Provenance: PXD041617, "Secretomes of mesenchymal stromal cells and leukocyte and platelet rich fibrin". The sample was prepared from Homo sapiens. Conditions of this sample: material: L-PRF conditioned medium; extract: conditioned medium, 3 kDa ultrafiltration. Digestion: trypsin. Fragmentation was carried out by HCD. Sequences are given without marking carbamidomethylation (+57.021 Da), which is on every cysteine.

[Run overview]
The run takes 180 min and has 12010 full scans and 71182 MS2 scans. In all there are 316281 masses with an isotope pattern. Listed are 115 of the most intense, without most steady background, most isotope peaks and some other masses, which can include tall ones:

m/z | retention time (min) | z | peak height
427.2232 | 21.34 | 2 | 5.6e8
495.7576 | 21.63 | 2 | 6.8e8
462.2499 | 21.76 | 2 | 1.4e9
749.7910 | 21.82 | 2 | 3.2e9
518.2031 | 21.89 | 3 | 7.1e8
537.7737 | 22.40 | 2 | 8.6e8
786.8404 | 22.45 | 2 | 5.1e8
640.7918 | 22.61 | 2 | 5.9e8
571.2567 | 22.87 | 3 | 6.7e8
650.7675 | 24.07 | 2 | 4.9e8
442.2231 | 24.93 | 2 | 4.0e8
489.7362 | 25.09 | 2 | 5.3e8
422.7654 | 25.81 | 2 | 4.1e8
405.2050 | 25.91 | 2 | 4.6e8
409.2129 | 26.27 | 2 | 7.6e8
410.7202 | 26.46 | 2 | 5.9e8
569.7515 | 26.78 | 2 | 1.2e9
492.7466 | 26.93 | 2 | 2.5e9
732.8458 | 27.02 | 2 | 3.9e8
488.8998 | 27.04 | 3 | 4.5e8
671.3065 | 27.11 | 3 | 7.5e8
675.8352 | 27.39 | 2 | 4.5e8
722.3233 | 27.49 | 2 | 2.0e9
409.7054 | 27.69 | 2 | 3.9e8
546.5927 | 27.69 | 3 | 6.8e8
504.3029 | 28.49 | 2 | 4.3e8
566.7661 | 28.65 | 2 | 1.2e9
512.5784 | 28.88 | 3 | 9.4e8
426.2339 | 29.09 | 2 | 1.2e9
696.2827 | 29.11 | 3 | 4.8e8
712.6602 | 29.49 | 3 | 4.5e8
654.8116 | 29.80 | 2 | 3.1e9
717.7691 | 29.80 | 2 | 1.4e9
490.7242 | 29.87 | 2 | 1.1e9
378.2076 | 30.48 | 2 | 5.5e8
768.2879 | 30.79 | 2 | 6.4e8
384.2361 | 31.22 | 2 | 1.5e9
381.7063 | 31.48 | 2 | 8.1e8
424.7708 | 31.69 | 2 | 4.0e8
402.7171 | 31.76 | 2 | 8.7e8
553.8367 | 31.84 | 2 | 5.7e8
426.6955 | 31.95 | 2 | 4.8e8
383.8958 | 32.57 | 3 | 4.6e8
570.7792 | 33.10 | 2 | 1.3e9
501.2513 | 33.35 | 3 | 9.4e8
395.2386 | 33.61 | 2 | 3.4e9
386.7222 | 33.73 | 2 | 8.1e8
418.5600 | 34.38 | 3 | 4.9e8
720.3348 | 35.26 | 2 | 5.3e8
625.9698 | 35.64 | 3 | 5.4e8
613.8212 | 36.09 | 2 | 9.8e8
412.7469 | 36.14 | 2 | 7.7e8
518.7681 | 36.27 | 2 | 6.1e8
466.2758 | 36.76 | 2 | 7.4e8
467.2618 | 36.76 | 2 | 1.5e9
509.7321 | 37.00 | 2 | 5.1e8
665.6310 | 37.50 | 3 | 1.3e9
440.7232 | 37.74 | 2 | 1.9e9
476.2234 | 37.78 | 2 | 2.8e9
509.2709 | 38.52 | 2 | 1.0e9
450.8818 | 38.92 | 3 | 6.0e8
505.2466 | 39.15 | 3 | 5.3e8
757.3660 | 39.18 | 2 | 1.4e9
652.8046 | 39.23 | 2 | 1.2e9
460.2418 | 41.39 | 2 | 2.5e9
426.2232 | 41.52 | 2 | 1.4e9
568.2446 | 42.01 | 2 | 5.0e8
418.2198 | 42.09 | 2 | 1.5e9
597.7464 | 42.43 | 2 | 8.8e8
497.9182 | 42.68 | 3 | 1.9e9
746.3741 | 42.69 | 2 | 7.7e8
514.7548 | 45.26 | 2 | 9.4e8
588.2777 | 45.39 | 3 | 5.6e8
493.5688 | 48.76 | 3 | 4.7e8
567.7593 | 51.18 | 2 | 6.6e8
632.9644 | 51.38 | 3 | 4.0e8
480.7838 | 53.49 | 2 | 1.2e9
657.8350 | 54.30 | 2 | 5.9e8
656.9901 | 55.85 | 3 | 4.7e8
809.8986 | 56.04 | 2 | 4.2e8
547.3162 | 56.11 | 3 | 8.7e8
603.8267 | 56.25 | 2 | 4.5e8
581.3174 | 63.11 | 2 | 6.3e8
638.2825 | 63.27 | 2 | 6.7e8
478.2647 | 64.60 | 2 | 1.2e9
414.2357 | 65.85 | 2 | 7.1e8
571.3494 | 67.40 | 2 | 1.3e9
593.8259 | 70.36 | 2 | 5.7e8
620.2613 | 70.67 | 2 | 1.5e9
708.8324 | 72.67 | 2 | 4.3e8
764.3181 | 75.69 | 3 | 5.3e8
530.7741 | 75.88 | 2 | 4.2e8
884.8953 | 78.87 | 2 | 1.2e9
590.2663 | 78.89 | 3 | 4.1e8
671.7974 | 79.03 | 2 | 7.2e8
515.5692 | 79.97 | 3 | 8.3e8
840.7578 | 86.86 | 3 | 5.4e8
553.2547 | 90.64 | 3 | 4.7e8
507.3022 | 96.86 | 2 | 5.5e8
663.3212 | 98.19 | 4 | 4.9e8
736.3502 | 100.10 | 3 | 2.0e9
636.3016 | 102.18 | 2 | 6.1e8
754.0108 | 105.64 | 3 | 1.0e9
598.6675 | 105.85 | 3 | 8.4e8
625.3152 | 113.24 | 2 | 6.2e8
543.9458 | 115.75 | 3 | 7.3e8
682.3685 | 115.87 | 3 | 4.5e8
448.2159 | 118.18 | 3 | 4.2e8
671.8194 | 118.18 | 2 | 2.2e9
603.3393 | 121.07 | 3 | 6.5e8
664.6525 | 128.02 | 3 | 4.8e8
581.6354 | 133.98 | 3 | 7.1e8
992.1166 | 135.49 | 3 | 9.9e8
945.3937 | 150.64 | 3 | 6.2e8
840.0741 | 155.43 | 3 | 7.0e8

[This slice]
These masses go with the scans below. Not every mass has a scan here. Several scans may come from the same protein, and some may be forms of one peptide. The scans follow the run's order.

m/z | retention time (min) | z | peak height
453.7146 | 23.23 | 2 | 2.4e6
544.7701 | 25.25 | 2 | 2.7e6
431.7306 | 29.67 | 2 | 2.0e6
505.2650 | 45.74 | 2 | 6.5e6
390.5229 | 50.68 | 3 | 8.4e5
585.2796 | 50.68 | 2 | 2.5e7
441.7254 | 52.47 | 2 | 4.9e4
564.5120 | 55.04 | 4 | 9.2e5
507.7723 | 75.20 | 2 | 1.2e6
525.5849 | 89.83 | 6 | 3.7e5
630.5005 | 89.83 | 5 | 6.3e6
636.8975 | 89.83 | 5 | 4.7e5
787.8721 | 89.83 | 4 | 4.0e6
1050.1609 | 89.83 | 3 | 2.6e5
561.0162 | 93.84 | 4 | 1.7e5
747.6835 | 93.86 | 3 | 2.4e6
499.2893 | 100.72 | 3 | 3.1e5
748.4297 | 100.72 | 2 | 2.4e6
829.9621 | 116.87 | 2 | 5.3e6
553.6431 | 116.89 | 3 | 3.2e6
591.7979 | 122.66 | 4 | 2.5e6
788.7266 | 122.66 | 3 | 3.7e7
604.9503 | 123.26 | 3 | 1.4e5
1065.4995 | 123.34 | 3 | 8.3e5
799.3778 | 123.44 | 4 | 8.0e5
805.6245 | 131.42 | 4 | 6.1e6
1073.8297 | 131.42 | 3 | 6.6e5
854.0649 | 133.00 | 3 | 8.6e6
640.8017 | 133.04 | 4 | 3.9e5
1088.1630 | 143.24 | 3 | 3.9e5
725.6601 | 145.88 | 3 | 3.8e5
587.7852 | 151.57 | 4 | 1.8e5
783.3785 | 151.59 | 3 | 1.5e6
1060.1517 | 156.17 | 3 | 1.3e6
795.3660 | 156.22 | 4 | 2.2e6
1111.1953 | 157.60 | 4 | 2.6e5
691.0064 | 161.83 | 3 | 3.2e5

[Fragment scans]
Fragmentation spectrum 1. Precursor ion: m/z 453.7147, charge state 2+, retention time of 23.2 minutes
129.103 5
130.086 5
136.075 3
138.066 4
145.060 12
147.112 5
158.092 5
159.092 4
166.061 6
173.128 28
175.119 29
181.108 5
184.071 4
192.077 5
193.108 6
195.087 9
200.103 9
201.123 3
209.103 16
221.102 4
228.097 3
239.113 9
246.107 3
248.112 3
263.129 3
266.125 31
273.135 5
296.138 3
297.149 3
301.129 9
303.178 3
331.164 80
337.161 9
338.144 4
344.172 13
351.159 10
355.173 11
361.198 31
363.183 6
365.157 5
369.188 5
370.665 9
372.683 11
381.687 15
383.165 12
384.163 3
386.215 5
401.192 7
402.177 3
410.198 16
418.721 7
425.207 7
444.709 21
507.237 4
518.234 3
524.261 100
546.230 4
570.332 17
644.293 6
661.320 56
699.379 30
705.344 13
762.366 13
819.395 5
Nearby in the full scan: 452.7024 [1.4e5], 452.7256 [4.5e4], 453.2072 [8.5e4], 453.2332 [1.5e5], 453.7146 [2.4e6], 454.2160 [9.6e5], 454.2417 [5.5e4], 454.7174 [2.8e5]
Assigned peaks: y1 +R = 175.119 | y2 +W = 361.198 | y3 +Y = 524.261 | y4 +H = 661.320 | y4²⁺ = 331.164 | y5 +T = 762.366 | y5²⁺ = 381.687 | y6 +G = 819.395 | y6²⁺ = 410.198 | b2 +SG = 145.060 | b3 +T = 246.107 | b4 +H = 383.165 | b5 +Y = 546.230 | y1-NH3 = 158.092 | y2-NH3 = 344.172 | y3-NH3 = 507.237 | y4-NH3 = 644.293 | y5-H2O²⁺ = 372.683 | y6-H2O²⁺ = 401.192 | b3-H2O = 228.097 | b4-H2O = 365.157 | a4 = 355.173 | a5 = 518.234 | prec-H2O²⁺ = 444.709 | int TH-H2O = 221.102 | int TH = 239.113 | int HY-CO = 273.135 | int GTH = 296.138 | int HY = 301.129 | int THY-H2O = 384.163 | int THY = 402.177 | imm(Y) = 136.075 | imm(W) = 159.092
Best candidate: SGTHYWR
Est. probability: 99%

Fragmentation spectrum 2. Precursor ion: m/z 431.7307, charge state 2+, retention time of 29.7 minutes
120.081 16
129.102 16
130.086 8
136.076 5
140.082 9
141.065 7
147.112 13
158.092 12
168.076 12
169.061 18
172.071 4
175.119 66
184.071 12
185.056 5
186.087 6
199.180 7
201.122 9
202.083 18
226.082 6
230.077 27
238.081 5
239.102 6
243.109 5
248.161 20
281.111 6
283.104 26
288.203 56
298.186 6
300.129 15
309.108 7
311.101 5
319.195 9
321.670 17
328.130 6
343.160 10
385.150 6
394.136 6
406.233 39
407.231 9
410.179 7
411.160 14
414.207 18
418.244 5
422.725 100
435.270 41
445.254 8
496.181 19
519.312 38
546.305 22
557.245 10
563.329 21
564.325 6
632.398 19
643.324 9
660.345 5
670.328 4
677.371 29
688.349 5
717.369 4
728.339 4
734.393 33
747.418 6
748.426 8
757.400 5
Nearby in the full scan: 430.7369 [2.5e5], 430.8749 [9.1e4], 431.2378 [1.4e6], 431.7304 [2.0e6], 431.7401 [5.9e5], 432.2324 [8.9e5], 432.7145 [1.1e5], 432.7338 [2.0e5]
Assigned peaks: y1 +R = 175.119 | y2 +L = 288.203 | y3 +F = 435.270 | y4 +Q = 563.329 | y5 +N = 677.371 | y6 +G = 734.393 | b2 +QG = 186.087 | b3 +N = 300.129 | y3-NH3 = 418.244 | y4-NH3 = 546.305 | y5-NH3 = 660.345 | y6-NH3 = 717.369 | b2-H2O = 168.076 | b2-NH3 = 169.061 | b3-NH3 = 283.104 | b4-H2O = 410.179 | b4-NH3 = 411.160 | b5-H2O = 557.245 | b6-H2O = 670.328 | a2 = 158.092 | prec-H2O²⁺ = 422.725 | int GN = 172.071 | int NQ = 243.109 | imm(F) = 120.081
Best candidate: QGNQFLR
Est. probability: 99%

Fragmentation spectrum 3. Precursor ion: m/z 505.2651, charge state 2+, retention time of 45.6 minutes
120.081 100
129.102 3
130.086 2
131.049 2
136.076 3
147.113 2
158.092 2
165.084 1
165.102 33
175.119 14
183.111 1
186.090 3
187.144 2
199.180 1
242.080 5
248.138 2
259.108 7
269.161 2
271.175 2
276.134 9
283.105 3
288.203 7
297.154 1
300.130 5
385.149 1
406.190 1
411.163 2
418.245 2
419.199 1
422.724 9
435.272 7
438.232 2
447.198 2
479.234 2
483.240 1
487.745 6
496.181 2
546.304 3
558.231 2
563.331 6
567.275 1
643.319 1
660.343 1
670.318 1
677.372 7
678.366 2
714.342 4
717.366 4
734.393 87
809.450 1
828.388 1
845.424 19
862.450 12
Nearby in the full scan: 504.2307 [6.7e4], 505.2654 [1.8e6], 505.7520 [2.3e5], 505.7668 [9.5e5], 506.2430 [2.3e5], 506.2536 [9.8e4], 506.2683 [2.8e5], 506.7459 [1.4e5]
Relative to scan 2, this peptide measures about 147.07 Da heavier. The peaks in common include that scan's y1, y2, y3, y4, y5 and y6. Moved by the same mass: scan 2's b3 to 447.198 (b4 here).
Assigned peaks: y1 +R = 175.119 | y2 +L = 288.203 | y3 +F = 435.272 | y4 +Q = 563.331 | y5 +N = 677.372 | y6 +G = 734.393 | y7 +Q = 862.450 | b2 +FQ = 276.134 | b4 +GN = 447.198 | y1-NH3 = 158.092 | y2-NH3 = 271.175 | y3-NH3 = 418.245 | y4-NH3 = 546.304 | y5-NH3 = 660.343 | y6-NH3 = 717.366 | y7-NH3 = 845.424 | b2-NH3 = 259.108 | b5-NH3 = 558.231 | a2 = 248.138 | int QGN = 300.130 | imm(F) = 120.081
Best candidate: FQGNQFLR
Est. probability: 99%

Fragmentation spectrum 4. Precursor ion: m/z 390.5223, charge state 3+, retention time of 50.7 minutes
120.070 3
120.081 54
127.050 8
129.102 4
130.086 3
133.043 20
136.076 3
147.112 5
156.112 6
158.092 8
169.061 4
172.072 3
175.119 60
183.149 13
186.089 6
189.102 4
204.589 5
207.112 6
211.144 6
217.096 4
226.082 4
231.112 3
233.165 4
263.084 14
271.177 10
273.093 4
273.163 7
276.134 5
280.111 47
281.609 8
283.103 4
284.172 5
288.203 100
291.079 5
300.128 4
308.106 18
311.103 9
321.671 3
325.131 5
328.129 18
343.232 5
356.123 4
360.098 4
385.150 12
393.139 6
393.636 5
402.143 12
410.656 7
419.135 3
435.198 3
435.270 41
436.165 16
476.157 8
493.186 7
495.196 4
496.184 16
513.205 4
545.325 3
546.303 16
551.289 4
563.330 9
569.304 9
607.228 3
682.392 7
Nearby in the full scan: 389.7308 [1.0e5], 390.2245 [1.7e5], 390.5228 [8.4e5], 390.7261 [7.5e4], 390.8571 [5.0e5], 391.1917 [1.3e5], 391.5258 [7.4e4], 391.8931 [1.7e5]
Compared with scan 3, this peptide measures about 160.03 Da heavier. Recurring here: that scan's y1, y2, y3 and y4. Shifted by that mass: that scan's b2 to 436.165 (b3 here), b4 to 607.228 (b5 here).
Assigned peaks: y1 +R = 175.119 | y2 +L = 288.203 | y3 +F = 435.270 | y4 +Q = 563.330 | b2 +CF = 308.106 | b3 +Q = 436.165 | b4 +G = 493.186 | b5 +N = 607.228 | y1-NH3 = 158.092 | y2-NH3 = 271.177 | y4-NH3 = 546.303 | b3-NH3 = 419.135 | b4-NH3 = 476.157 | a1 = 133.043 | a2 = 280.111 | int GN = 172.072 | int QG = 186.089 | int FQ = 276.134 | int QGN = 300.128 | imm(F) = 120.081
Best candidate: CFQGNQFLR
Est. probability: 99%

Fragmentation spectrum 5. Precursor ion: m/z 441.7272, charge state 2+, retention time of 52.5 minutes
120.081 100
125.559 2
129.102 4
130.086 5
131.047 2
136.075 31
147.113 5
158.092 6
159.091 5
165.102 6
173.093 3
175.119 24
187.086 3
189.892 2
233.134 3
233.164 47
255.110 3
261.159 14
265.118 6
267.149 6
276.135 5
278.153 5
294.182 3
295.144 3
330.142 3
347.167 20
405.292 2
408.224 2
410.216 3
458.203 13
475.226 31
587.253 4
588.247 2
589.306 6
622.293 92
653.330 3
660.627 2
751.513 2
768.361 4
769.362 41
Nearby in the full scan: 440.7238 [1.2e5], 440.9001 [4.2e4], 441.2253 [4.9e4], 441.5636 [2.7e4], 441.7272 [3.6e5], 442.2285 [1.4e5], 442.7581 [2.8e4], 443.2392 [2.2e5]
Assigned peaks: y1 +R = 175.119 | y3 +GD = 347.167 | y4 +Q = 475.226 | y5 +F = 622.293 | y6 +F = 769.362 | b2 +LF = 261.159 | b3 +F = 408.224 | y1-NH3 = 158.092 | y3-NH3 = 330.142 | y4-NH3 = 458.203 | a2 = 233.164 | int FF-CO = 267.149 | int FQ = 276.135 | int FF = 295.144 | imm(F) = 120.081
Best candidate: LFFQGDR
Est. probability: 99%

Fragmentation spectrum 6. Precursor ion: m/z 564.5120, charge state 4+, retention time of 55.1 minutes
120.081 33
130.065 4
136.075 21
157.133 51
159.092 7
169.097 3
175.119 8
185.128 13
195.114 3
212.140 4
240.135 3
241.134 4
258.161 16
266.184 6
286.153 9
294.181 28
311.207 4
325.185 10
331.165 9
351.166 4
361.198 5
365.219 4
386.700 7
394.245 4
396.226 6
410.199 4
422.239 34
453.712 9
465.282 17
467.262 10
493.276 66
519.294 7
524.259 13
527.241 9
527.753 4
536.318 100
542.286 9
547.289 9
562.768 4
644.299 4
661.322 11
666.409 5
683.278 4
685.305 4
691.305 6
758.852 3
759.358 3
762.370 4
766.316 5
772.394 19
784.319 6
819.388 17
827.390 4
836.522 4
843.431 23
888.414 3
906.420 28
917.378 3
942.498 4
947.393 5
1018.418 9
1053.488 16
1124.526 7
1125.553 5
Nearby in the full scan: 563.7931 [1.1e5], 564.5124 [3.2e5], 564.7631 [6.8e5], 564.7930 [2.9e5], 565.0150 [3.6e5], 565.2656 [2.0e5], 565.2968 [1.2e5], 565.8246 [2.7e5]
Against scan 1, the neutral mass is about 1348.60 Da heavier. Shared peaks include that scan's y1, y2, y3, y4, y4²⁺, y5, y6 and y6²⁺.
Assigned peaks: y1 +R = 175.119 | y2 +W = 361.198 | y3 +Y = 524.259 | y4 +H = 661.322 | y4²⁺ = 331.165 | y5 +T = 762.370 | y6 +G = 819.388 | y6²⁺ = 410.199 | y7 +S = 906.420 | y7²⁺ = 453.712 | y8 +F = 1053.488 | y8²⁺ = 527.241 | y9 +A = 1124.526 | y9²⁺ = 562.768 | y10²⁺ +Y = 644.299 | y13²⁺ +GAT = 758.852 | y14²⁺ +H = 827.390 | b2 +AL = 185.128 | y7-H2O = 888.414 | a2 = 157.133 | imm(F) = 120.081 | imm(Y) = 136.075 | imm(W) = 159.092 | y13²⁺ iso1 = 759.358
Best candidate: ALTSDNHGATYAFSGTHYWR
Est. probability: 99%

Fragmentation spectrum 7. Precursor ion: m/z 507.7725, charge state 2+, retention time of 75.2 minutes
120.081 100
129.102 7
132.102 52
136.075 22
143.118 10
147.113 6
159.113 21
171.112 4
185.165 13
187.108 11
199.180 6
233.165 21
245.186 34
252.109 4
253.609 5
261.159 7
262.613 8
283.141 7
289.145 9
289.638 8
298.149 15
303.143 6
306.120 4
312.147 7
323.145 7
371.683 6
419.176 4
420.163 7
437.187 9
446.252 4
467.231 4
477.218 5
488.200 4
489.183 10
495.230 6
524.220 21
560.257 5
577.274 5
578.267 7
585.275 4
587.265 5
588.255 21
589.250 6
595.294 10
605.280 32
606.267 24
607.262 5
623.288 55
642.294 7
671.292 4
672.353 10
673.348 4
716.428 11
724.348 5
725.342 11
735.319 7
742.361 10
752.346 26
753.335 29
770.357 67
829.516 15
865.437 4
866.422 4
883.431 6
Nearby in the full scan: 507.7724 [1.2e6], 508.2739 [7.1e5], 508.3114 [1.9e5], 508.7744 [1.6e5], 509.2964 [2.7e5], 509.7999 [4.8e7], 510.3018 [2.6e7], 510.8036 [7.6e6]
Assigned peaks: y1 +I = 132.102 | y2 +L = 245.186 | b3 +QGH = 323.145 | b4 +N = 437.187 | b5 +S = 524.220 | b5²⁺ = 262.613 | b6 +V = 623.288 | b6²⁺ = 312.147 | b7 +F = 770.357 | b3-NH3 = 306.120 | b4-H2O = 419.176 | b4-NH3 = 420.163 | b5-H2O²⁺ = 253.609 | b6-H2O = 605.280 | b6-NH3 = 606.267 | b6-H2O²⁺ = 303.143 | b7-H2O = 752.346 | b7-NH3 = 753.335 | b8-H2O = 865.437 | a6 = 595.294 | a7 = 742.361 | int SV-CO = 159.113 | int SV = 187.108 | int FL-CO = 233.165 | int HN = 252.109 | int FL = 261.159 | imm(F) = 120.081
Best candidate: QGHNSVFLI
Est. probability: 99%

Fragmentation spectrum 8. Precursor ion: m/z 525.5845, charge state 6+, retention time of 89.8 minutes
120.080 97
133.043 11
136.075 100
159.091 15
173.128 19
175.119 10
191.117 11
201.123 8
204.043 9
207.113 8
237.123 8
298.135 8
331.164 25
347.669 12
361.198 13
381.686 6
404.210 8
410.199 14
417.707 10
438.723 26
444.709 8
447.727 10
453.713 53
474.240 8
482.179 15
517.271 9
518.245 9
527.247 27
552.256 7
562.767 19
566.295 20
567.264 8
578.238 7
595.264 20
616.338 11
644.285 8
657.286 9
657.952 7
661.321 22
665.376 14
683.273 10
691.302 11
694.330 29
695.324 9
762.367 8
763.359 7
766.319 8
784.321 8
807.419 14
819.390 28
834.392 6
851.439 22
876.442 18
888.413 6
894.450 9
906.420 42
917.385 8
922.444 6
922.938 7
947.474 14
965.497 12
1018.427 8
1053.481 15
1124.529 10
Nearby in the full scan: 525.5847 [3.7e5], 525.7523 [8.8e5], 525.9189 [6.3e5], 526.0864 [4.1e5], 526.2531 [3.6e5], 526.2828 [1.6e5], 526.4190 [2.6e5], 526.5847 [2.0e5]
Against scan 6, this peptide measures about 893.44 Da heavier. Shared peaks include that scan's y6, y6²⁺, y7, y7²⁺, y8, y8²⁺, y9 and y9²⁺.
Assigned peaks: y1 +R = 175.119 | y2 +W = 361.198 | y4 +HY = 661.321 | y4²⁺ = 331.164 | y5 +T = 762.367 | y5²⁺ = 381.686 | y6 +G = 819.390 | y6²⁺ = 410.199 | y7 +S = 906.420 | y7²⁺ = 453.713 | y8 +F = 1053.481 | y8²⁺ = 527.247 | y9 +A = 1124.529 | y9²⁺ = 562.767 | y17³⁺ = 657.286 | b4 = 482.179 | b5 +L = 595.264 | b5²⁺ = 298.135 | b6 +V = 694.330 | b6²⁺ = 347.669 | b7 +L = 807.419 | b7²⁺ = 404.210 | b8 +S = 894.450 | b8²⁺ = 447.727 | b9 +A = 965.497 | y4-NH3 = 644.285 | y7-H2O = 888.413 | y7-H2O²⁺ = 444.709 | y8-H2O²⁺ = 518.245 | b8-H2O = 876.442 | b8-H2O²⁺ = 438.723 | b9-H2O = 947.474 | b9-H2O²⁺ = 474.240 | b18-H2O²⁺ = 922.444 | b18-NH3²⁺ = 922.938 | a1 = 133.043 | int LS-CO = 173.128 | int LS = 201.123 | imm(F) = 120.080 | imm(Y) = 136.075 | imm(W) = 159.091
Best candidate: CSPHLVLSALTSDNHGATYAFSGTHYWR
Est. probability: 99%

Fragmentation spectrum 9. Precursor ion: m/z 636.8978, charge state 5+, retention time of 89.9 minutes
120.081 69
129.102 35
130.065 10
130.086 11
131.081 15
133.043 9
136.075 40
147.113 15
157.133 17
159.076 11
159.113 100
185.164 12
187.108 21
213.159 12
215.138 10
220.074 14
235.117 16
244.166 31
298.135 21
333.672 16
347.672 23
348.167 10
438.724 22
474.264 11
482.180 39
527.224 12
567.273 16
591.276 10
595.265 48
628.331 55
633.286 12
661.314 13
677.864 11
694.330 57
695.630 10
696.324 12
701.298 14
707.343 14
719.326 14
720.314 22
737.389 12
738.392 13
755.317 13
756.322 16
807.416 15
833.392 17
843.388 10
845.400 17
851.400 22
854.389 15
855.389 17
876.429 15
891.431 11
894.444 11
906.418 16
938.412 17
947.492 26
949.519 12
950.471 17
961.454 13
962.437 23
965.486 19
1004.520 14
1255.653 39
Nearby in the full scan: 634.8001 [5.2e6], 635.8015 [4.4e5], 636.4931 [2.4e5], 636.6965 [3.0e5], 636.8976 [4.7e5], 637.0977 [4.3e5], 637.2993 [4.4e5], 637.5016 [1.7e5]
Assigned peaks: none made
Best candidate: no confident match

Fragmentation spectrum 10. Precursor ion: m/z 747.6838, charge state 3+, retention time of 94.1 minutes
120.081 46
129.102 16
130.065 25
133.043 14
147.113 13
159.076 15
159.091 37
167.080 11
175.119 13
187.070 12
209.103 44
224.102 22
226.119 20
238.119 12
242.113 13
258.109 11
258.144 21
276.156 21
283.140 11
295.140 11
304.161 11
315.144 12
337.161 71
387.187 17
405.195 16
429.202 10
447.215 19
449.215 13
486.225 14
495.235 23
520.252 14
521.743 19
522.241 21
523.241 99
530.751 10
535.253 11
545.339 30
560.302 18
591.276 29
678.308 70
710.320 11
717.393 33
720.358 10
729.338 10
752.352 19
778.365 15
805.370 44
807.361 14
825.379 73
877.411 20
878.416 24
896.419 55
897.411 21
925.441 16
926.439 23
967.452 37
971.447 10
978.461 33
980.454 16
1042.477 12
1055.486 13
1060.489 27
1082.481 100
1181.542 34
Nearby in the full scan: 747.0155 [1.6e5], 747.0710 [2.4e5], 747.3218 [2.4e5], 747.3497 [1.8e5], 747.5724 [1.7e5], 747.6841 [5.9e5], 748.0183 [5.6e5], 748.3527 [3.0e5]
Assigned peaks: y1 +K = 147.113 | y2 +E = 276.156 | y3 +E = 405.195 | y4 +W = 591.276 | y5 +S = 678.308 | y6 +F = 825.379 | y7 +A = 896.419 | y8 +A = 967.452 | y9 +D = 1082.481 | y10 +V = 1181.542 | b2 +AH = 209.103 | b3 +Q = 337.161 | b4 +W = 523.241 | b7 +PQG = 805.370 | b9²⁺ +PS = 495.235 | b10 +A = 1060.489 | b10²⁺ = 530.751 | y1-H2O = 129.102 | y2-H2O = 258.144 | y3-H2O = 387.187 | y6-H2O = 807.361 | y13-NH3²⁺ = 710.320 | b9-H2O = 971.447 | b9-H2O²⁺ = 486.225 | b10-H2O = 1042.477 | b10-H2O²⁺ = 521.743 | b10-NH3²⁺ = 522.241 | int SA = 159.076 | int DA = 187.070 | int GPS-H2O = 224.102 | int PQ = 226.119 | int GPS = 242.113 | int DAA = 258.109 | int PQG = 283.140 | int QW = 315.144 | imm(F) = 120.081 | imm(W) = 159.091
Best candidate: AHQWPQGPSAVDAAFSWEEK
Est. probability: 99%

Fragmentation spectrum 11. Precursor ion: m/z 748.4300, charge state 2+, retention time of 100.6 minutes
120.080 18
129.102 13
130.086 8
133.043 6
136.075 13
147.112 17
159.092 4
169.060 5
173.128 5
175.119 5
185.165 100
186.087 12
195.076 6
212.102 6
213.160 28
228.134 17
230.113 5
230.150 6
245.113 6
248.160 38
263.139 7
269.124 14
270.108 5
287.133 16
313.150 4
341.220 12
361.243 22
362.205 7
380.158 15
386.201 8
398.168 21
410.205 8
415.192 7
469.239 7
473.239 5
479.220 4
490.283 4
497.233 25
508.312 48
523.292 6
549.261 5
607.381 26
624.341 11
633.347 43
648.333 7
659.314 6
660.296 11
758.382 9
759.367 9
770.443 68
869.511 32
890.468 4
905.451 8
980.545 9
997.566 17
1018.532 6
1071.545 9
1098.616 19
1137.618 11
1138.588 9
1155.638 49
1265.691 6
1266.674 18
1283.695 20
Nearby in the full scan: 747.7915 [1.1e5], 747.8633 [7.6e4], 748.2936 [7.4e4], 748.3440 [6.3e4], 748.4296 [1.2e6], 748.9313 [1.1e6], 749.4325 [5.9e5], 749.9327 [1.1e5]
Assigned peaks: y1 +K = 147.112 | y2 +T = 248.160 | y3 +L = 361.243 | y4 +F = 508.312 | y5 +V = 607.381 | y6 +Y = 770.443 | y7 +V = 869.511 | y8 +Q = 997.566 | y9 +T = 1098.616 | y10 +G = 1155.638 | y11 +Q = 1283.695 | b2 +LV = 213.160 | b3 +Q = 341.220 | y1-H2O = 129.102 | y1-NH3 = 130.086 | y2-H2O = 230.150 | y8-NH3 = 980.545 | y8-H2O²⁺ = 490.283 | y10-H2O = 1137.618 | y11-H2O = 1265.691 | y11-NH3 = 1266.674 | y11-H2O²⁺ = 633.347 | a2 = 185.165 | int QG = 186.087 | int TQ-H2O = 212.102 | int VQ = 228.134 | int TQ = 230.113 | int VY = 263.139 | int QGT-H2O = 269.124 | int QGT = 287.133 | int VYV = 362.205 | int VQGT = 386.201 | int YVF = 410.205 | int QGTQ = 415.192 | int YVFL = 523.292 | imm(F) = 120.080 | imm(Y) = 136.075
Best candidate: LVQGTQVYVFLTK
Est. probability: 99%

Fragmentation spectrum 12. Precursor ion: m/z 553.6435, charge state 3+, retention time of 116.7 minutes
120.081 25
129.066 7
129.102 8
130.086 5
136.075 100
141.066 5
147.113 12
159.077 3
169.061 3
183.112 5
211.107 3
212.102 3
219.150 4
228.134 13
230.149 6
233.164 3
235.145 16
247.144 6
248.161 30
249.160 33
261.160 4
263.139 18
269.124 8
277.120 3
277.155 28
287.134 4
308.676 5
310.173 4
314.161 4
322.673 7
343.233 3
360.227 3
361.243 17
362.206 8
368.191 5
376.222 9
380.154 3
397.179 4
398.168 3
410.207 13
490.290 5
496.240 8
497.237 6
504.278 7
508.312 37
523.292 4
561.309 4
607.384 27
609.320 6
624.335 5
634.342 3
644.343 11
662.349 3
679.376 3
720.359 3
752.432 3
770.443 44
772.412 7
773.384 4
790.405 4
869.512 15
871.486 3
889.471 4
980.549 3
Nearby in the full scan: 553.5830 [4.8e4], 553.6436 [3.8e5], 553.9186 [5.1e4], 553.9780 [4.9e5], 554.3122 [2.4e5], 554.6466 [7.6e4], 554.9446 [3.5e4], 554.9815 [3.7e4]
Relative to scan 11, this peptide measures about 163.06 Da heavier. Recurring here: scan 11's y1, y2, y3, y4, y5, y6 and y7. Moved by the same mass: that scan's b2 to 376.222 (b3 here), b3 to 504.278 (b4 here).
Assigned peaks: y1 +K = 147.113 | y2 +T = 248.161 | y3 +L = 361.243 | y4 +F = 508.312 | y5 +V = 607.384 | y6 +Y = 770.443 | y7 +V = 869.512 | b2 +YL = 277.155 | b3 +V = 376.222 | b4 +Q = 504.278 | b5 +G = 561.309 | b6 +T = 662.349 | b7 +Q = 790.405 | b8 +V = 889.471 | y1-H2O = 129.102 | y1-NH3 = 130.086 | y2-H2O = 230.149 | y3-H2O = 343.233 | y6-H2O = 752.432 | y8-NH3 = 980.549 | y8-H2O²⁺ = 490.290 | b6-H2O = 644.343 | b7-NH3 = 773.384 | a2 = 249.160 | int GT-H2O = 141.066 | int GT = 159.077 | int VF-CO = 219.150 | int VQ = 228.134 | int FL-CO = 233.164 | int VY-CO = 235.145 | int VF = 247.144 | int FL = 261.160 | int VY = 263.139 | int QGT-H2O = 269.124 | int QGT = 287.134 | int VFL = 360.227 | int VYV = 362.206 | int YVF = 410.207 | int YVFL = 523.292 | imm(F) = 120.081 | imm(Y) = 136.075
Best candidate: YLVQGTQVYVFLTK
Est. probability: 99%

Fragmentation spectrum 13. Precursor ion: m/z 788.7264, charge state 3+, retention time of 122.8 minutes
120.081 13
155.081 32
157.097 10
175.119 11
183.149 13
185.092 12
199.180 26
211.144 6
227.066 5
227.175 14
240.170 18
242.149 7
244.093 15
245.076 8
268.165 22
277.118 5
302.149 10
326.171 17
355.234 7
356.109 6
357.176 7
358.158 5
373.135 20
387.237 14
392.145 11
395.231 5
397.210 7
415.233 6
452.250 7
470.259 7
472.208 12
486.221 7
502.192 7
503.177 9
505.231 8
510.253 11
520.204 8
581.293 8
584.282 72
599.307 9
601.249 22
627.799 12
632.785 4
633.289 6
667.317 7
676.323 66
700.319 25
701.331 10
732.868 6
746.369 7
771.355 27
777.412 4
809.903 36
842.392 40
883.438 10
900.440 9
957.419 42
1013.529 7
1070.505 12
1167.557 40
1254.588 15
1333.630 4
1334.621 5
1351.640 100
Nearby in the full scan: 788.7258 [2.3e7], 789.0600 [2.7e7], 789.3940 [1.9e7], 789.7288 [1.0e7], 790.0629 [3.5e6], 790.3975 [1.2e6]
Assigned peaks: y1 +R = 175.119 | y3 +CH = 472.208 | y4 +E = 601.249 | y5 +V = 700.319 | y6 +A = 771.355 | y7 +A = 842.392 | y8 +D = 957.419 | y9 +L = 1070.505 | y10 +P = 1167.557 | y10²⁺ = 584.282 | y11 +S = 1254.588 | y11²⁺ = 627.799 | y12 +P = 1351.640 | y12²⁺ = 676.323 | y13²⁺ +I = 732.868 | y15²⁺ +PG = 809.903 | y16²⁺ +F = 883.438 | b2 +LL = 227.175 | b3 +Q = 355.234 | b4 +D = 470.259 | b5 +E = 599.307 | b6 +F = 746.369 | b8 +PG = 900.440 | b9 +I = 1013.529 | y12-H2O = 1333.630 | y12-NH3 = 1334.621 | y12-H2O²⁺ = 667.317 | b4-H2O = 452.250 | b5-H2O = 581.293 | a2 = 199.180 | int PG = 155.081 | int PS-CO = 157.097 | int IP-CO = 183.149 | int PS = 185.092 | int IP = 211.144 | int DE-H2O = 227.066 | int LQ = 242.149 | int QD = 244.093 | int DE = 245.076 | int PGI = 268.165 | int EF = 277.118 | int FPG = 302.149 | int PLD = 326.171 | int LQD = 357.176 | int QDE = 373.135 | int DEF = 392.145 | int IPSP = 395.231 | int PLDA = 397.210 | int FPGI = 415.233 | int LQDE = 486.221 | int PSPLD = 510.253 | int QDEF = 520.204 | imm(F) = 120.081
Best candidate: LLQDEFPGIPSPLDAAVECHR
Est. probability: 99%

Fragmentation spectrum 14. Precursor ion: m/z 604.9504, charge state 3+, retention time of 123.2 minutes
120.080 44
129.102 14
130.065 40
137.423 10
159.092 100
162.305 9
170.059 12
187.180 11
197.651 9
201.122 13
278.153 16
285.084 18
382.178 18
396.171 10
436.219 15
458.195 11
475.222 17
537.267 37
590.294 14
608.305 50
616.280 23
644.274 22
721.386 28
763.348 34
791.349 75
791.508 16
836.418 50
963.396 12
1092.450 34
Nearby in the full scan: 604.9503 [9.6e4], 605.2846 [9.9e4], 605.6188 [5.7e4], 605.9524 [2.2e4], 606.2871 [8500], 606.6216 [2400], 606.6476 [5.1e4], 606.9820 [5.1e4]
Assigned peaks: y2 +MK = 278.153 | y4 +GT = 436.219 | y5 +T = 537.267 | y6 +A = 608.305 | y7 +L = 721.386 | y8 +D = 836.418 | b4 = 458.195 | b5 +W = 644.274 | b6 +F = 791.349 | b6²⁺ = 396.171 | b8 +WD = 1092.450 | y1-H2O = 129.102 | y6-H2O = 590.294 | a5 = 616.280 | a6 = 763.348 | imm(F) = 120.080 | imm(W) = 159.092
Best candidate: GDREWFWDLATGTMK
Est. probability: 99%

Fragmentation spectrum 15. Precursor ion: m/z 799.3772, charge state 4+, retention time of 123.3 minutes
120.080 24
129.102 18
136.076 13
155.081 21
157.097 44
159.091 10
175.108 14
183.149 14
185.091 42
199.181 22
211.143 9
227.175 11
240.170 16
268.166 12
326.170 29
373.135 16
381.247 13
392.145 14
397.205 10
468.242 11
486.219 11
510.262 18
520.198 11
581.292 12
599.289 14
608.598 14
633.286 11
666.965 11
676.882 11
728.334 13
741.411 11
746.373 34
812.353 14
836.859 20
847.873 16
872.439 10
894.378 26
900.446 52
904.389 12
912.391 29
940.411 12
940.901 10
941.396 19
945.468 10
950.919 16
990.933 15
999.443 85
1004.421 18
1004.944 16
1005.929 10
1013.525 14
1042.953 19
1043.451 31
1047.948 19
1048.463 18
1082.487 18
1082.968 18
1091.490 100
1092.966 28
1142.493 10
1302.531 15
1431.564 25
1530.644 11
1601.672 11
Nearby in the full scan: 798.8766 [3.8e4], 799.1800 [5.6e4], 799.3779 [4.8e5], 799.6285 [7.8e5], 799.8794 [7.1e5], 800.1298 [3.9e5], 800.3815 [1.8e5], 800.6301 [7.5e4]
Against scan 13, this peptide measures about 830.32 Da heavier. Shared peaks include scan 13's b2, b6, b8 and b9. Moved by the same mass, divided by the ion's charge: that scan's y3 to 1302.531 (y11 here), y4 to 1431.564 (y12 here), y5 to 1530.644 (y13 here), y6 to 1601.672 (y14 here), y10²⁺ to 999.443 (y18²⁺ here).
Assigned peaks: y2 +GV = 175.108 | y10 = 1142.493 | y11 +C = 1302.531 | y12 +E = 1431.564 | y13 +V = 1530.644 | y14 +A = 1601.672 | y15²⁺ +A = 836.859 | y16²⁺ +D = 894.378 | y17²⁺ +L = 950.919 | y18²⁺ +P = 999.443 | y19²⁺ +S = 1042.953 | y20²⁺ +P = 1091.490 | b2 +LL = 227.175 | b6 = 746.373 | b8 +PG = 900.446 | b9 +I = 1013.525 | y2-H2O = 157.097 | y5-NH3 = 486.219 | y18-NH3²⁺ = 990.933 | y20-H2O²⁺ = 1082.487 | y20-NH3²⁺ = 1082.968 | b5-H2O = 581.292 | a2 = 199.181 | int PG = 155.081 | int IP-CO = 183.149 | int PS = 185.091 | int IP = 211.143 | int PGI = 268.166 | int PLD = 326.170 | int QDE = 373.135 | int DEF = 392.145 | int PLDA = 397.205 | int PLDAA = 468.242 | imm(F) = 120.080 | y19²⁺ iso1 = 1043.451
Best candidate: LLQDEFPGIPSPLDAAVECHRGECQAEGV
Est. probability: 99%

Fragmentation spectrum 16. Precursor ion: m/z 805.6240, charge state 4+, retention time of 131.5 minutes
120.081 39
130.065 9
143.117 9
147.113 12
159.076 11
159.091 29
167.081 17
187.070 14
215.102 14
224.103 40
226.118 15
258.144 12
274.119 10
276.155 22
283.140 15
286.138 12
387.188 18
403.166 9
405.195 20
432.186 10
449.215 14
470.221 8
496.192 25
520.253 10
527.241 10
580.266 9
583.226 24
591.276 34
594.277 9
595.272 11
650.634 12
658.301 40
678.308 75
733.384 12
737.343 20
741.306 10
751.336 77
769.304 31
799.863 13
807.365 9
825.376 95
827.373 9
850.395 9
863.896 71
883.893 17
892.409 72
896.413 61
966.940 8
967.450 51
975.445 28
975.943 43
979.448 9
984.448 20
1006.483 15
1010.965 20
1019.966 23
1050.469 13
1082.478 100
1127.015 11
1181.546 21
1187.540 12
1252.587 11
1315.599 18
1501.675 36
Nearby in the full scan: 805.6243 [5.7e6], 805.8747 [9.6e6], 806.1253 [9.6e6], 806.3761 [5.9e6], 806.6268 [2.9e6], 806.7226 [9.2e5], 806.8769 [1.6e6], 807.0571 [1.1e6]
Relative to scan 10, this peptide measures about 978.44 Da heavier. Recurring here: that scan's y3, y4, y5, y6, y7, y8, y9 and y10. Moved by the same mass, divided by the ion's charge: scan 10's b2 to 1187.540 (b10 here), b3 to 1315.599 (b11 here), b4 to 1501.675 (b12 here), b9²⁺ to 984.448 (b17²⁺ here), b10²⁺ to 1019.966 (b18²⁺ here).
Assigned peaks: y1 +K = 147.113 | y2 +E = 276.155 | y3 +E = 405.195 | y4 +W = 591.276 | y5 +S = 678.308 | y6 +F = 825.376 | y7 +A = 896.413 | y8 +A = 967.450 | y9 +D = 1082.478 | y10 +V = 1181.546 | y11 +A = 1252.587 | b4 = 496.192 | b5 +S = 583.226 | b6 +W = 769.304 | b8 +PI = 979.448 | b9 +A = 1050.469 | b10 +H = 1187.540 | b10²⁺ = 594.277 | b11 +Q = 1315.599 | b11²⁺ = 658.301 | b12 +W = 1501.675 | b12²⁺ = 751.336 | b13²⁺ +P = 799.863 | b14²⁺ +Q = 863.896 | b15²⁺ +G = 892.409 | b15³⁺ = 595.272 | b17²⁺ +PS = 984.448 | b18²⁺ +A = 1019.966 | b20²⁺ +VD = 1127.015 | y2-H2O = 258.144 | y3-H2O = 387.188 | y6-H2O = 807.365 | b15-NH3²⁺ = 883.893 | b17-H2O²⁺ = 975.445 | b17-NH3²⁺ = 975.943 | b18-H2O²⁺ = 1010.965 | a6 = 741.306 | int SA = 159.076 | int DA = 187.070 | int VD = 215.102 | int PQ = 226.118 | int SW = 274.119 | int PQG = 283.140 | int AVD = 286.138 | int PSAVD = 470.221 | imm(F) = 120.081 | imm(W) = 159.091
Best candidate: DGWHSWPIAHQWPQGPSAVDAAFSWEEK
Est. probability: 99%

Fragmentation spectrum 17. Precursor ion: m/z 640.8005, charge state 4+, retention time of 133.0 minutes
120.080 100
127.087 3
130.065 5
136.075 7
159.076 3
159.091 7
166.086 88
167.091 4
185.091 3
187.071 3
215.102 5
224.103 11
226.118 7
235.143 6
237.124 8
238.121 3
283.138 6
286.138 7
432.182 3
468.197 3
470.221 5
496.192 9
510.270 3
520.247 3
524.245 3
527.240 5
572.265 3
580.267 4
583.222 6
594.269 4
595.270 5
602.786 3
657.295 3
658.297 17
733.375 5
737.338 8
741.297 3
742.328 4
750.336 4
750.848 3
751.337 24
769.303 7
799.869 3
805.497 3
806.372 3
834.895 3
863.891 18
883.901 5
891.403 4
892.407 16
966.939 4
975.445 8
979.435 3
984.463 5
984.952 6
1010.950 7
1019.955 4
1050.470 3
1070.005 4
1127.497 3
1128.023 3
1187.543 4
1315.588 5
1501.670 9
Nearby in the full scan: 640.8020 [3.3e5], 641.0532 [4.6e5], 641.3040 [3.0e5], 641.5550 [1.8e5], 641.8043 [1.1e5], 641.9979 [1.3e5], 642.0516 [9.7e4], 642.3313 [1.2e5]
Against scan 16, this peptide measures about 659.29 Da lighter. The peaks in common include that scan's b11²⁺, b12, b12²⁺, b13²⁺, b14²⁺, b15²⁺, b15³⁺ and b18²⁺. Shifted by that mass: scan 16's y6 to 166.086 (y1 here), y7 to 237.124 (y2 here).
Assigned peaks: y1 +F = 166.086 | y2 +A = 237.124 | b4 = 496.192 | b5 +S = 583.222 | b6 +W = 769.303 | b8 +PI = 979.435 | b9 +A = 1050.470 | b10 +H = 1187.543 | b10²⁺ = 594.269 | b11 +Q = 1315.588 | b11²⁺ = 658.297 | b12 +W = 1501.670 | b12²⁺ = 751.337 | b13²⁺ +P = 799.869 | b14²⁺ +Q = 863.891 | b15²⁺ +G = 892.407 | b15³⁺ = 595.270 | b18²⁺ +PSA = 1019.955 | b12-H2O²⁺ = 742.328 | b15-NH3²⁺ = 883.901 | b17-H2O²⁺ = 975.445 | b18-H2O²⁺ = 1010.950 | a4 = 468.197 | int SA = 159.076 | int PS = 185.091 | int DA = 187.071 | int VD = 215.102 | int PQ = 226.118 | int PQG = 283.138 | int AVD = 286.138 | int PSAVD = 470.221 | int PIAHQW = 733.375 | imm(F) = 120.080 | imm(W) = 159.091 | y1 iso1 = 167.091
Best candidate: DGWHSWPIAHQWPQGPSAVDAAF
Est. probability: 99%

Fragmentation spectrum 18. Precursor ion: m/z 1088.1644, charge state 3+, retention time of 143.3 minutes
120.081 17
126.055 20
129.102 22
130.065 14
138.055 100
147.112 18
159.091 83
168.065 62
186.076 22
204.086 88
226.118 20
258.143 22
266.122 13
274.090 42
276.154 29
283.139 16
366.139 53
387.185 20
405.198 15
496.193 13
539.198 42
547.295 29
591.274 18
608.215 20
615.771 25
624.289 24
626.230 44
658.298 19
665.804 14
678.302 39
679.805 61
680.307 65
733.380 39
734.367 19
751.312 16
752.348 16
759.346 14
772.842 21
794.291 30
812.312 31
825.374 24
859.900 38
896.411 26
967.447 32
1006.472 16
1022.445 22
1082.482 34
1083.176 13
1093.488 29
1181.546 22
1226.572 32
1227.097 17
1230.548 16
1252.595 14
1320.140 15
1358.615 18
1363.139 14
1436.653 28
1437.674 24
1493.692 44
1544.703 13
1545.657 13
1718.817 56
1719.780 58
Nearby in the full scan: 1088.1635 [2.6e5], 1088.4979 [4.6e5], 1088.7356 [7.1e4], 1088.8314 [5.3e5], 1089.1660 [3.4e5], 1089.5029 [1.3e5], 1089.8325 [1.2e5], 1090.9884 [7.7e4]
Compared with scan 16, this peptide measures about 43.00 Da heavier. Shared peaks include scan 16's y4, y5, y6, y7, y8, y9, y10 and y11. Shifted by that mass: scan 16's b4 to 539.198, b5 to 626.230, b6 to 812.312, b8 to 1022.445, b9 to 1093.488.
Assigned peaks: y1 +K = 147.112 | y2 +E = 276.154 | y3 +E = 405.198 | y4 +W = 591.274 | y5 +S = 678.302 | y6 +F = 825.374 | y7 +A = 896.411 | y8 +A = 967.447 | y9 +D = 1082.482 | y10 +V = 1181.546 | y11 +A = 1252.595 | y13 +PS = 1436.653 | y14 +G = 1493.692 | y16 +PQ = 1718.817 | y16²⁺ = 859.900 | b4 = 539.198 | b5 +S = 626.230 | b6 +W = 812.312 | b8 +PI = 1022.445 | b9 +A = 1093.488 | b10 +H = 1230.548 | b10²⁺ = 615.771 | b11 +Q = 1358.615 | b11²⁺ = 679.805 | b12 +W = 1544.703 | b12²⁺ = 772.842 | y1-H2O = 129.102 | y2-H2O = 258.143 | y3-H2O = 387.185 | b5-H2O = 608.215 | b6-H2O = 794.291 | int PQ = 226.118 | int HQ = 266.122 | int PQG = 283.139 | int PIAHQ = 547.295 | int PIAHQW = 733.380 | imm(F) = 120.081 | imm(W) = 159.091 | b11²⁺ iso1 = 680.307
Best candidate: [+43.0058]-DGWHSWPIAHQWPQGPSAVDAAFSWEEK
Est. probability: 80%

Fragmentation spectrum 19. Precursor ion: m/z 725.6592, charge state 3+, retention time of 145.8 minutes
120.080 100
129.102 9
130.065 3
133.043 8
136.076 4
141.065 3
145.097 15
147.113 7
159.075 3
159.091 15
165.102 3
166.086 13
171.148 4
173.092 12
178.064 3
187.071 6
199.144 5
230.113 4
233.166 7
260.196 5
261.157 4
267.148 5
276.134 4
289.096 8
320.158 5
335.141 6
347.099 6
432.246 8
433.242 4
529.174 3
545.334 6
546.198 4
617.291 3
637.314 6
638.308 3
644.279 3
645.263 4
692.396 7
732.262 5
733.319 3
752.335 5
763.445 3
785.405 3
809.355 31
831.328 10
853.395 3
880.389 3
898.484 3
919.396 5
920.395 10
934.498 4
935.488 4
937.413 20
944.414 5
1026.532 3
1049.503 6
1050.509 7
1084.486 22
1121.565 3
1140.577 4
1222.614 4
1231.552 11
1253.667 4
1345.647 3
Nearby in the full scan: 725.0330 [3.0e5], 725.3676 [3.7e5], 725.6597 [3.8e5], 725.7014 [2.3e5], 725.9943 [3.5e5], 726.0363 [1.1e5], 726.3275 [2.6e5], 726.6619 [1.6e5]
Assigned peaks: y1 +F = 166.086 | y4 +REW = 637.314 | y5 +D = 752.335 | y6 +G = 809.355 | y7 +Q = 937.413 | y8 +F = 1084.486 | y9 +F = 1231.552 | b2 +GE = 187.071 | b3 +C = 347.099 | b5 +QA = 546.198 | b7 +EG = 732.262 | b8 +V = 831.328 | b9 +L = 944.414 | y7-H2O = 919.396 | y7-NH3 = 920.395 | b5-NH3 = 529.174 | a2 = 159.075 | int LF-CO = 233.166 | int LF = 261.157 | int FQ = 276.134 | int CQ = 289.096 | imm(F) = 120.080 | imm(C(cam)) = 133.043 | imm(W) = 159.091
Best candidate: GECQAEGVLFFQGDREWF
Est. probability: 99%

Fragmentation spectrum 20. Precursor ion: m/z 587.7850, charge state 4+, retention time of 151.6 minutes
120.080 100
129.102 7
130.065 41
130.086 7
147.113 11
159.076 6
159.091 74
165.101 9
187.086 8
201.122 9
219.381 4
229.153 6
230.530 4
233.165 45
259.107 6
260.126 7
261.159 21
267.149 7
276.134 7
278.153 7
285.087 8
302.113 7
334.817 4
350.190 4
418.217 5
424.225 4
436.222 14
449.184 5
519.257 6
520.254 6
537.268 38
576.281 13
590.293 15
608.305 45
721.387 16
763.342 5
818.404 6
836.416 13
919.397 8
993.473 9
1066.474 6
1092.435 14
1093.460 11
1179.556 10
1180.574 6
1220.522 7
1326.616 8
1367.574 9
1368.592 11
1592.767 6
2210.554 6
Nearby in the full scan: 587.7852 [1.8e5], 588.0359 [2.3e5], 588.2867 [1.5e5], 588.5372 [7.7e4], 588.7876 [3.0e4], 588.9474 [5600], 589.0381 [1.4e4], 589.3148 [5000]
Relative to scan 14, the neutral mass is about 535.28 Da heavier. Shared peaks include scan 14's y2, y4, y5, y6, y7 and y8. Moved by the same mass: scan 14's b4 to 993.473 (b8 here), b5 to 1179.556 (b9 here), b6 to 1326.616 (b10 here).
Assigned peaks: y1 +K = 147.113 | y2 +M = 278.153 | y4 +GT = 436.222 | y5 +T = 537.268 | y6 +A = 608.305 | y7 +L = 721.387 | y8 +D = 836.416 | b2 +LF = 261.159 | b8 = 993.473 | b9 +W = 1179.556 | b10 +F = 1326.616 | y1-H2O = 129.102 | y1-NH3 = 130.086 | y8-H2O = 818.404 | b4-NH3 = 519.257 | b5-NH3 = 576.281 | a2 = 233.165 | int TG = 159.076 | int FQ = 276.134 | int WD = 302.113 | imm(F) = 120.080 | imm(W) = 159.091
Best candidate: LFFQGDREWFWDLATGTMK
Est. probability: 99%

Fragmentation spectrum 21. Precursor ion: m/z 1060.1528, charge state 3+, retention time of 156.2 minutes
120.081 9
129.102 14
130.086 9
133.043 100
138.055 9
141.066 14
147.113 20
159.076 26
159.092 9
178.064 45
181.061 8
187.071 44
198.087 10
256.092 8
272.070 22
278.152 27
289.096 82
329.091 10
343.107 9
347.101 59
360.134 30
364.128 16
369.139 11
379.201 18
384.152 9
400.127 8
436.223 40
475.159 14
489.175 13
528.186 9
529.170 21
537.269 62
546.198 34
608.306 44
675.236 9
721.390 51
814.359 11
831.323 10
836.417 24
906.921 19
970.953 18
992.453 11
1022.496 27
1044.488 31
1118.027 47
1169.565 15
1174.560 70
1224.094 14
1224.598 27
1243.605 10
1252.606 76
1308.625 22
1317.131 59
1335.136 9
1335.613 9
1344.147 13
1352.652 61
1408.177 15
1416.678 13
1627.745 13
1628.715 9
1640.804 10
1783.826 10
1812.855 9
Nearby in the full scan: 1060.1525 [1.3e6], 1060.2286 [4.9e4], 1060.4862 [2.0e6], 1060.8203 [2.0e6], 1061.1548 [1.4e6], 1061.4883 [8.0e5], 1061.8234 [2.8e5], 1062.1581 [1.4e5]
Compared with scan 20, this peptide measures about 830.33 Da heavier. Shared peaks include scan 20's y1, y2, y4, y5, y6, y7 and y8.
Assigned peaks: y1 +K = 147.113 | y2 +M = 278.152 | y3 +T = 379.201 | y4 +G = 436.223 | y5 +T = 537.269 | y6 +A = 608.306 | y7 +L = 721.390 | y8 +D = 836.417 | y9 +W = 1022.496 | y10 +F = 1169.565 | y15²⁺ = 906.921 | y16²⁺ +Q = 970.953 | y17²⁺ +F = 1044.488 | y18²⁺ +F = 1118.027 | y19²⁺ +L = 1174.560 | y20²⁺ +V = 1224.094 | y21²⁺ +G = 1252.606 | y22²⁺ +E = 1317.131 | y23²⁺ +A = 1352.652 | y24²⁺ +Q = 1416.678 | b2 +GE = 187.071 | b3 +C = 347.101 | b4 +Q = 475.159 | b5 +A = 546.198 | b6 +E = 675.236 | b8 +GV = 831.323 | y1-H2O = 129.102 | y1-NH3 = 130.086 | y21-H2O²⁺ = 1243.605 | y22-NH3²⁺ = 1308.625 | b3-H2O = 329.091 | b5-H2O = 528.186 | b5-NH3 = 529.170 | a2 = 159.076 | int CQ = 289.096 | int CQA = 360.134 | int ECQA = 489.175 | imm(F) = 120.081 | imm(C(cam)) = 133.043 | imm(W) = 159.092 | y20²⁺ iso1 = 1224.598
Best candidate: GECQAEGVLFFQGDREWFWDLATGTMK
Est. probability: 99%

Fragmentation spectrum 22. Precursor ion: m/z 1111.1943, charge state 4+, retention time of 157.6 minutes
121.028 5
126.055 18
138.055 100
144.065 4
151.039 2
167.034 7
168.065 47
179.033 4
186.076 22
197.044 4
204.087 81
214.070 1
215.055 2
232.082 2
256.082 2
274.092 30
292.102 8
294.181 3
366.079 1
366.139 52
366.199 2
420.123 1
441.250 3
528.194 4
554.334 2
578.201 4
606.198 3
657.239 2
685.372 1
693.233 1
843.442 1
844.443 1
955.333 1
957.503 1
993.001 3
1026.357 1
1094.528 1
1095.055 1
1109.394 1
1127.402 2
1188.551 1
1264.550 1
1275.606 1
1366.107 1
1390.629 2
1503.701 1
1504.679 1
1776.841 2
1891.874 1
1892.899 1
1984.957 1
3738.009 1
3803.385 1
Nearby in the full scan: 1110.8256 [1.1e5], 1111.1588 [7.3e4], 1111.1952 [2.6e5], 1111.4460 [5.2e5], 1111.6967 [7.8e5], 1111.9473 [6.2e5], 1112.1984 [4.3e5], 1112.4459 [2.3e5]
Assigned peaks: y2 +FK = 294.181 | y3 +F = 441.250 | y4 +L = 554.334 | y5 +M = 685.372 | y7 +GT = 843.442 | y8 +N = 957.503 | b4 = 420.123 | b5 +W = 606.198 | b6 +S = 693.233 | b8 +FD = 955.333 | b9 +A = 1026.357 | b10 +T = 1127.402 | b10-H2O = 1109.394 | a5 = 578.201 | oxonium HexNAc fragment = 138.055 | oxonium HexNAc fragment = 144.065 | oxonium HexNAc-2H2O = 168.065 | oxonium HexNAc-H2O = 186.076 | oxonium HexNAc = 204.087 | oxonium NeuAc-H2O = 274.092 | oxonium NeuAc = 292.102 | oxonium HexHexNAc = 366.139 | oxonium Hex2HexNAc = 528.194 | oxonium HexHexNAcNeuAc = 657.239 | Y0²⁺ = 1264.550 | Y1²⁺ = 1366.107 | y7 iso1 = 844.443
Best candidate: CSDGWSFDATTLDDN[+1913.6770]GTMLFFK
Est. probability: 90%

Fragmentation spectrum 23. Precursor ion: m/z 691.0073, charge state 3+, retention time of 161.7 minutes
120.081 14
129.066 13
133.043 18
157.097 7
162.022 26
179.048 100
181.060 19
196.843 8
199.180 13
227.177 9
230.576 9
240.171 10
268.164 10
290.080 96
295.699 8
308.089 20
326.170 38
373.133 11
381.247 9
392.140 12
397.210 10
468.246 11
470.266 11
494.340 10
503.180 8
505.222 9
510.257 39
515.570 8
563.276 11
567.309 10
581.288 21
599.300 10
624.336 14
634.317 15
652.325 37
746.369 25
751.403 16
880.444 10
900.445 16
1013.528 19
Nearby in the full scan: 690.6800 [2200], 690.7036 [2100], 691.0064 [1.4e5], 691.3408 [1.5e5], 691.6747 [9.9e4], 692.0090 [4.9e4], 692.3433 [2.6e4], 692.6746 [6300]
Relative to scan 13, this peptide measures about 293.16 Da lighter. Shared peaks include scan 13's b2, b4, b5, b6, b8 and b9. Moved by the same mass: that scan's y3 to 179.048 (y1 here), y4 to 308.089 (y2 here).
Assigned peaks: y1 +C = 179.048 | y2 +E = 308.089 | b2 +LL = 227.177 | b4 +QD = 470.266 | b5 +E = 599.300 | b6 +F = 746.369 | b8 +PG = 900.445 | b9 +I = 1013.528 | y2-H2O = 290.080 | b5-H2O = 581.288 | a2 = 199.180 | int PGI = 268.164 | int PLD = 326.170 | int QDE = 373.133 | int PLDA = 397.210 | int PLDAA = 468.246 | int PSPLD = 510.257 | int PLDAAV = 567.309 | imm(F) = 120.081 | imm(C(cam)) = 133.043
Best candidate: LLQDEFPGIPSPLDAAVEC
Est. probability: 90%

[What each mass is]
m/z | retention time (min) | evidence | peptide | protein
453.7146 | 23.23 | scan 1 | SGTHYWR | HPX
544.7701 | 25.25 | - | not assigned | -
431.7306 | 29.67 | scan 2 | QGNQFLR | HPX
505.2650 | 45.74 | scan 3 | FQGNQFLR | HPX
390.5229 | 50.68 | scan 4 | CFQGNQFLR | HPX
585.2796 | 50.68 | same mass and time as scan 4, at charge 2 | CFQGNQFLR | HPX
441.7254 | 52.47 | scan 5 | LFFQGDR | HPX
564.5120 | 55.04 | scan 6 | ALTSDNHGATYAFSGTHYWR | HPX
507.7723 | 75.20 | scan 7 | QGHNSVFLI | HPX
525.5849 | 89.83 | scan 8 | CSPHLVLSALTSDNHGATYAFSGTHYWR | HPX
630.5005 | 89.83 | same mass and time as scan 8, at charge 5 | CSPHLVLSALTSDNHGATYAFSGTHYWR | HPX
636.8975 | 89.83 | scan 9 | not assigned | -
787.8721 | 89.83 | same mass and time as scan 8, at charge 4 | CSPHLVLSALTSDNHGATYAFSGTHYWR | HPX
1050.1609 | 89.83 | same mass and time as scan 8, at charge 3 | CSPHLVLSALTSDNHGATYAFSGTHYWR | HPX
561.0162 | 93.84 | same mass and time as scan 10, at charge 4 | AHQWPQGPSAVDAAFSWEEK | HPX
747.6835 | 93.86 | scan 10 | AHQWPQGPSAVDAAFSWEEK | HPX
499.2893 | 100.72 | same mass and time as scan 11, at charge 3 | LVQGTQVYVFLTK | HPX
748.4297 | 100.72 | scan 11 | LVQGTQVYVFLTK | HPX
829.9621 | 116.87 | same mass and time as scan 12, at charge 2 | YLVQGTQVYVFLTK | HPX
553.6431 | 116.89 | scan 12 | YLVQGTQVYVFLTK | HPX
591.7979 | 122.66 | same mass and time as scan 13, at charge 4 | LLQDEFPGIPSPLDAAVECHR | HPX
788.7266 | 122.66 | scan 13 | LLQDEFPGIPSPLDAAVECHR | HPX
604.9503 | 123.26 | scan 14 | GDREWFWDLATGTMK | HPX
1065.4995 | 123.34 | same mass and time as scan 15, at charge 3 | LLQDEFPGIPSPLDAAVECHRGECQAEGV | HPX
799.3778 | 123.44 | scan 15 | LLQDEFPGIPSPLDAAVECHRGECQAEGV | HPX
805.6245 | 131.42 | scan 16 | DGWHSWPIAHQWPQGPSAVDAAFSWEEK | HPX
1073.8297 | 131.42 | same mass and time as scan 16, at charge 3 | DGWHSWPIAHQWPQGPSAVDAAFSWEEK | HPX
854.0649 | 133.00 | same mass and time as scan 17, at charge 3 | DGWHSWPIAHQWPQGPSAVDAAF | HPX
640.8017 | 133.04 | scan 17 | DGWHSWPIAHQWPQGPSAVDAAF | HPX
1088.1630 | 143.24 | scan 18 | [+43.0058]-DGWHSWPIAHQWPQGPSAVDAAFSWEEK (uncertain) | HPX, if the peptide is right
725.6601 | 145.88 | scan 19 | GECQAEGVLFFQGDREWF | HPX
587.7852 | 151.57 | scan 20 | LFFQGDREWFWDLATGTMK | HPX
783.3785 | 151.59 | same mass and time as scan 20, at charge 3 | LFFQGDREWFWDLATGTMK | HPX
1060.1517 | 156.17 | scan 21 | GECQAEGVLFFQGDREWFWDLATGTMK | HPX
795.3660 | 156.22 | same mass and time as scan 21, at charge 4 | GECQAEGVLFFQGDREWFWDLATGTMK | HPX
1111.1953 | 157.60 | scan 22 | CSDGWSFDATTLDDN[+1913.6770]GTMLFFK | HPX
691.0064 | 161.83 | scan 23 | LLQDEFPGIPSPLDAAVEC | HPX

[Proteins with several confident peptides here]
- Scans 1, 2, 3, 4, 5, 6, 7, 8, 10, 11, 12, 13, 14, 15, 16, 17, 19, 20, 21, 22 and 23: 21 peptides of Hemopexin (HPX, P02790). These scans cover residues 50-71, 103-111, 131-178, 200-208, 257-284, 290-317 and 319-332 of its 462 residues. Scan 18 may belong here too.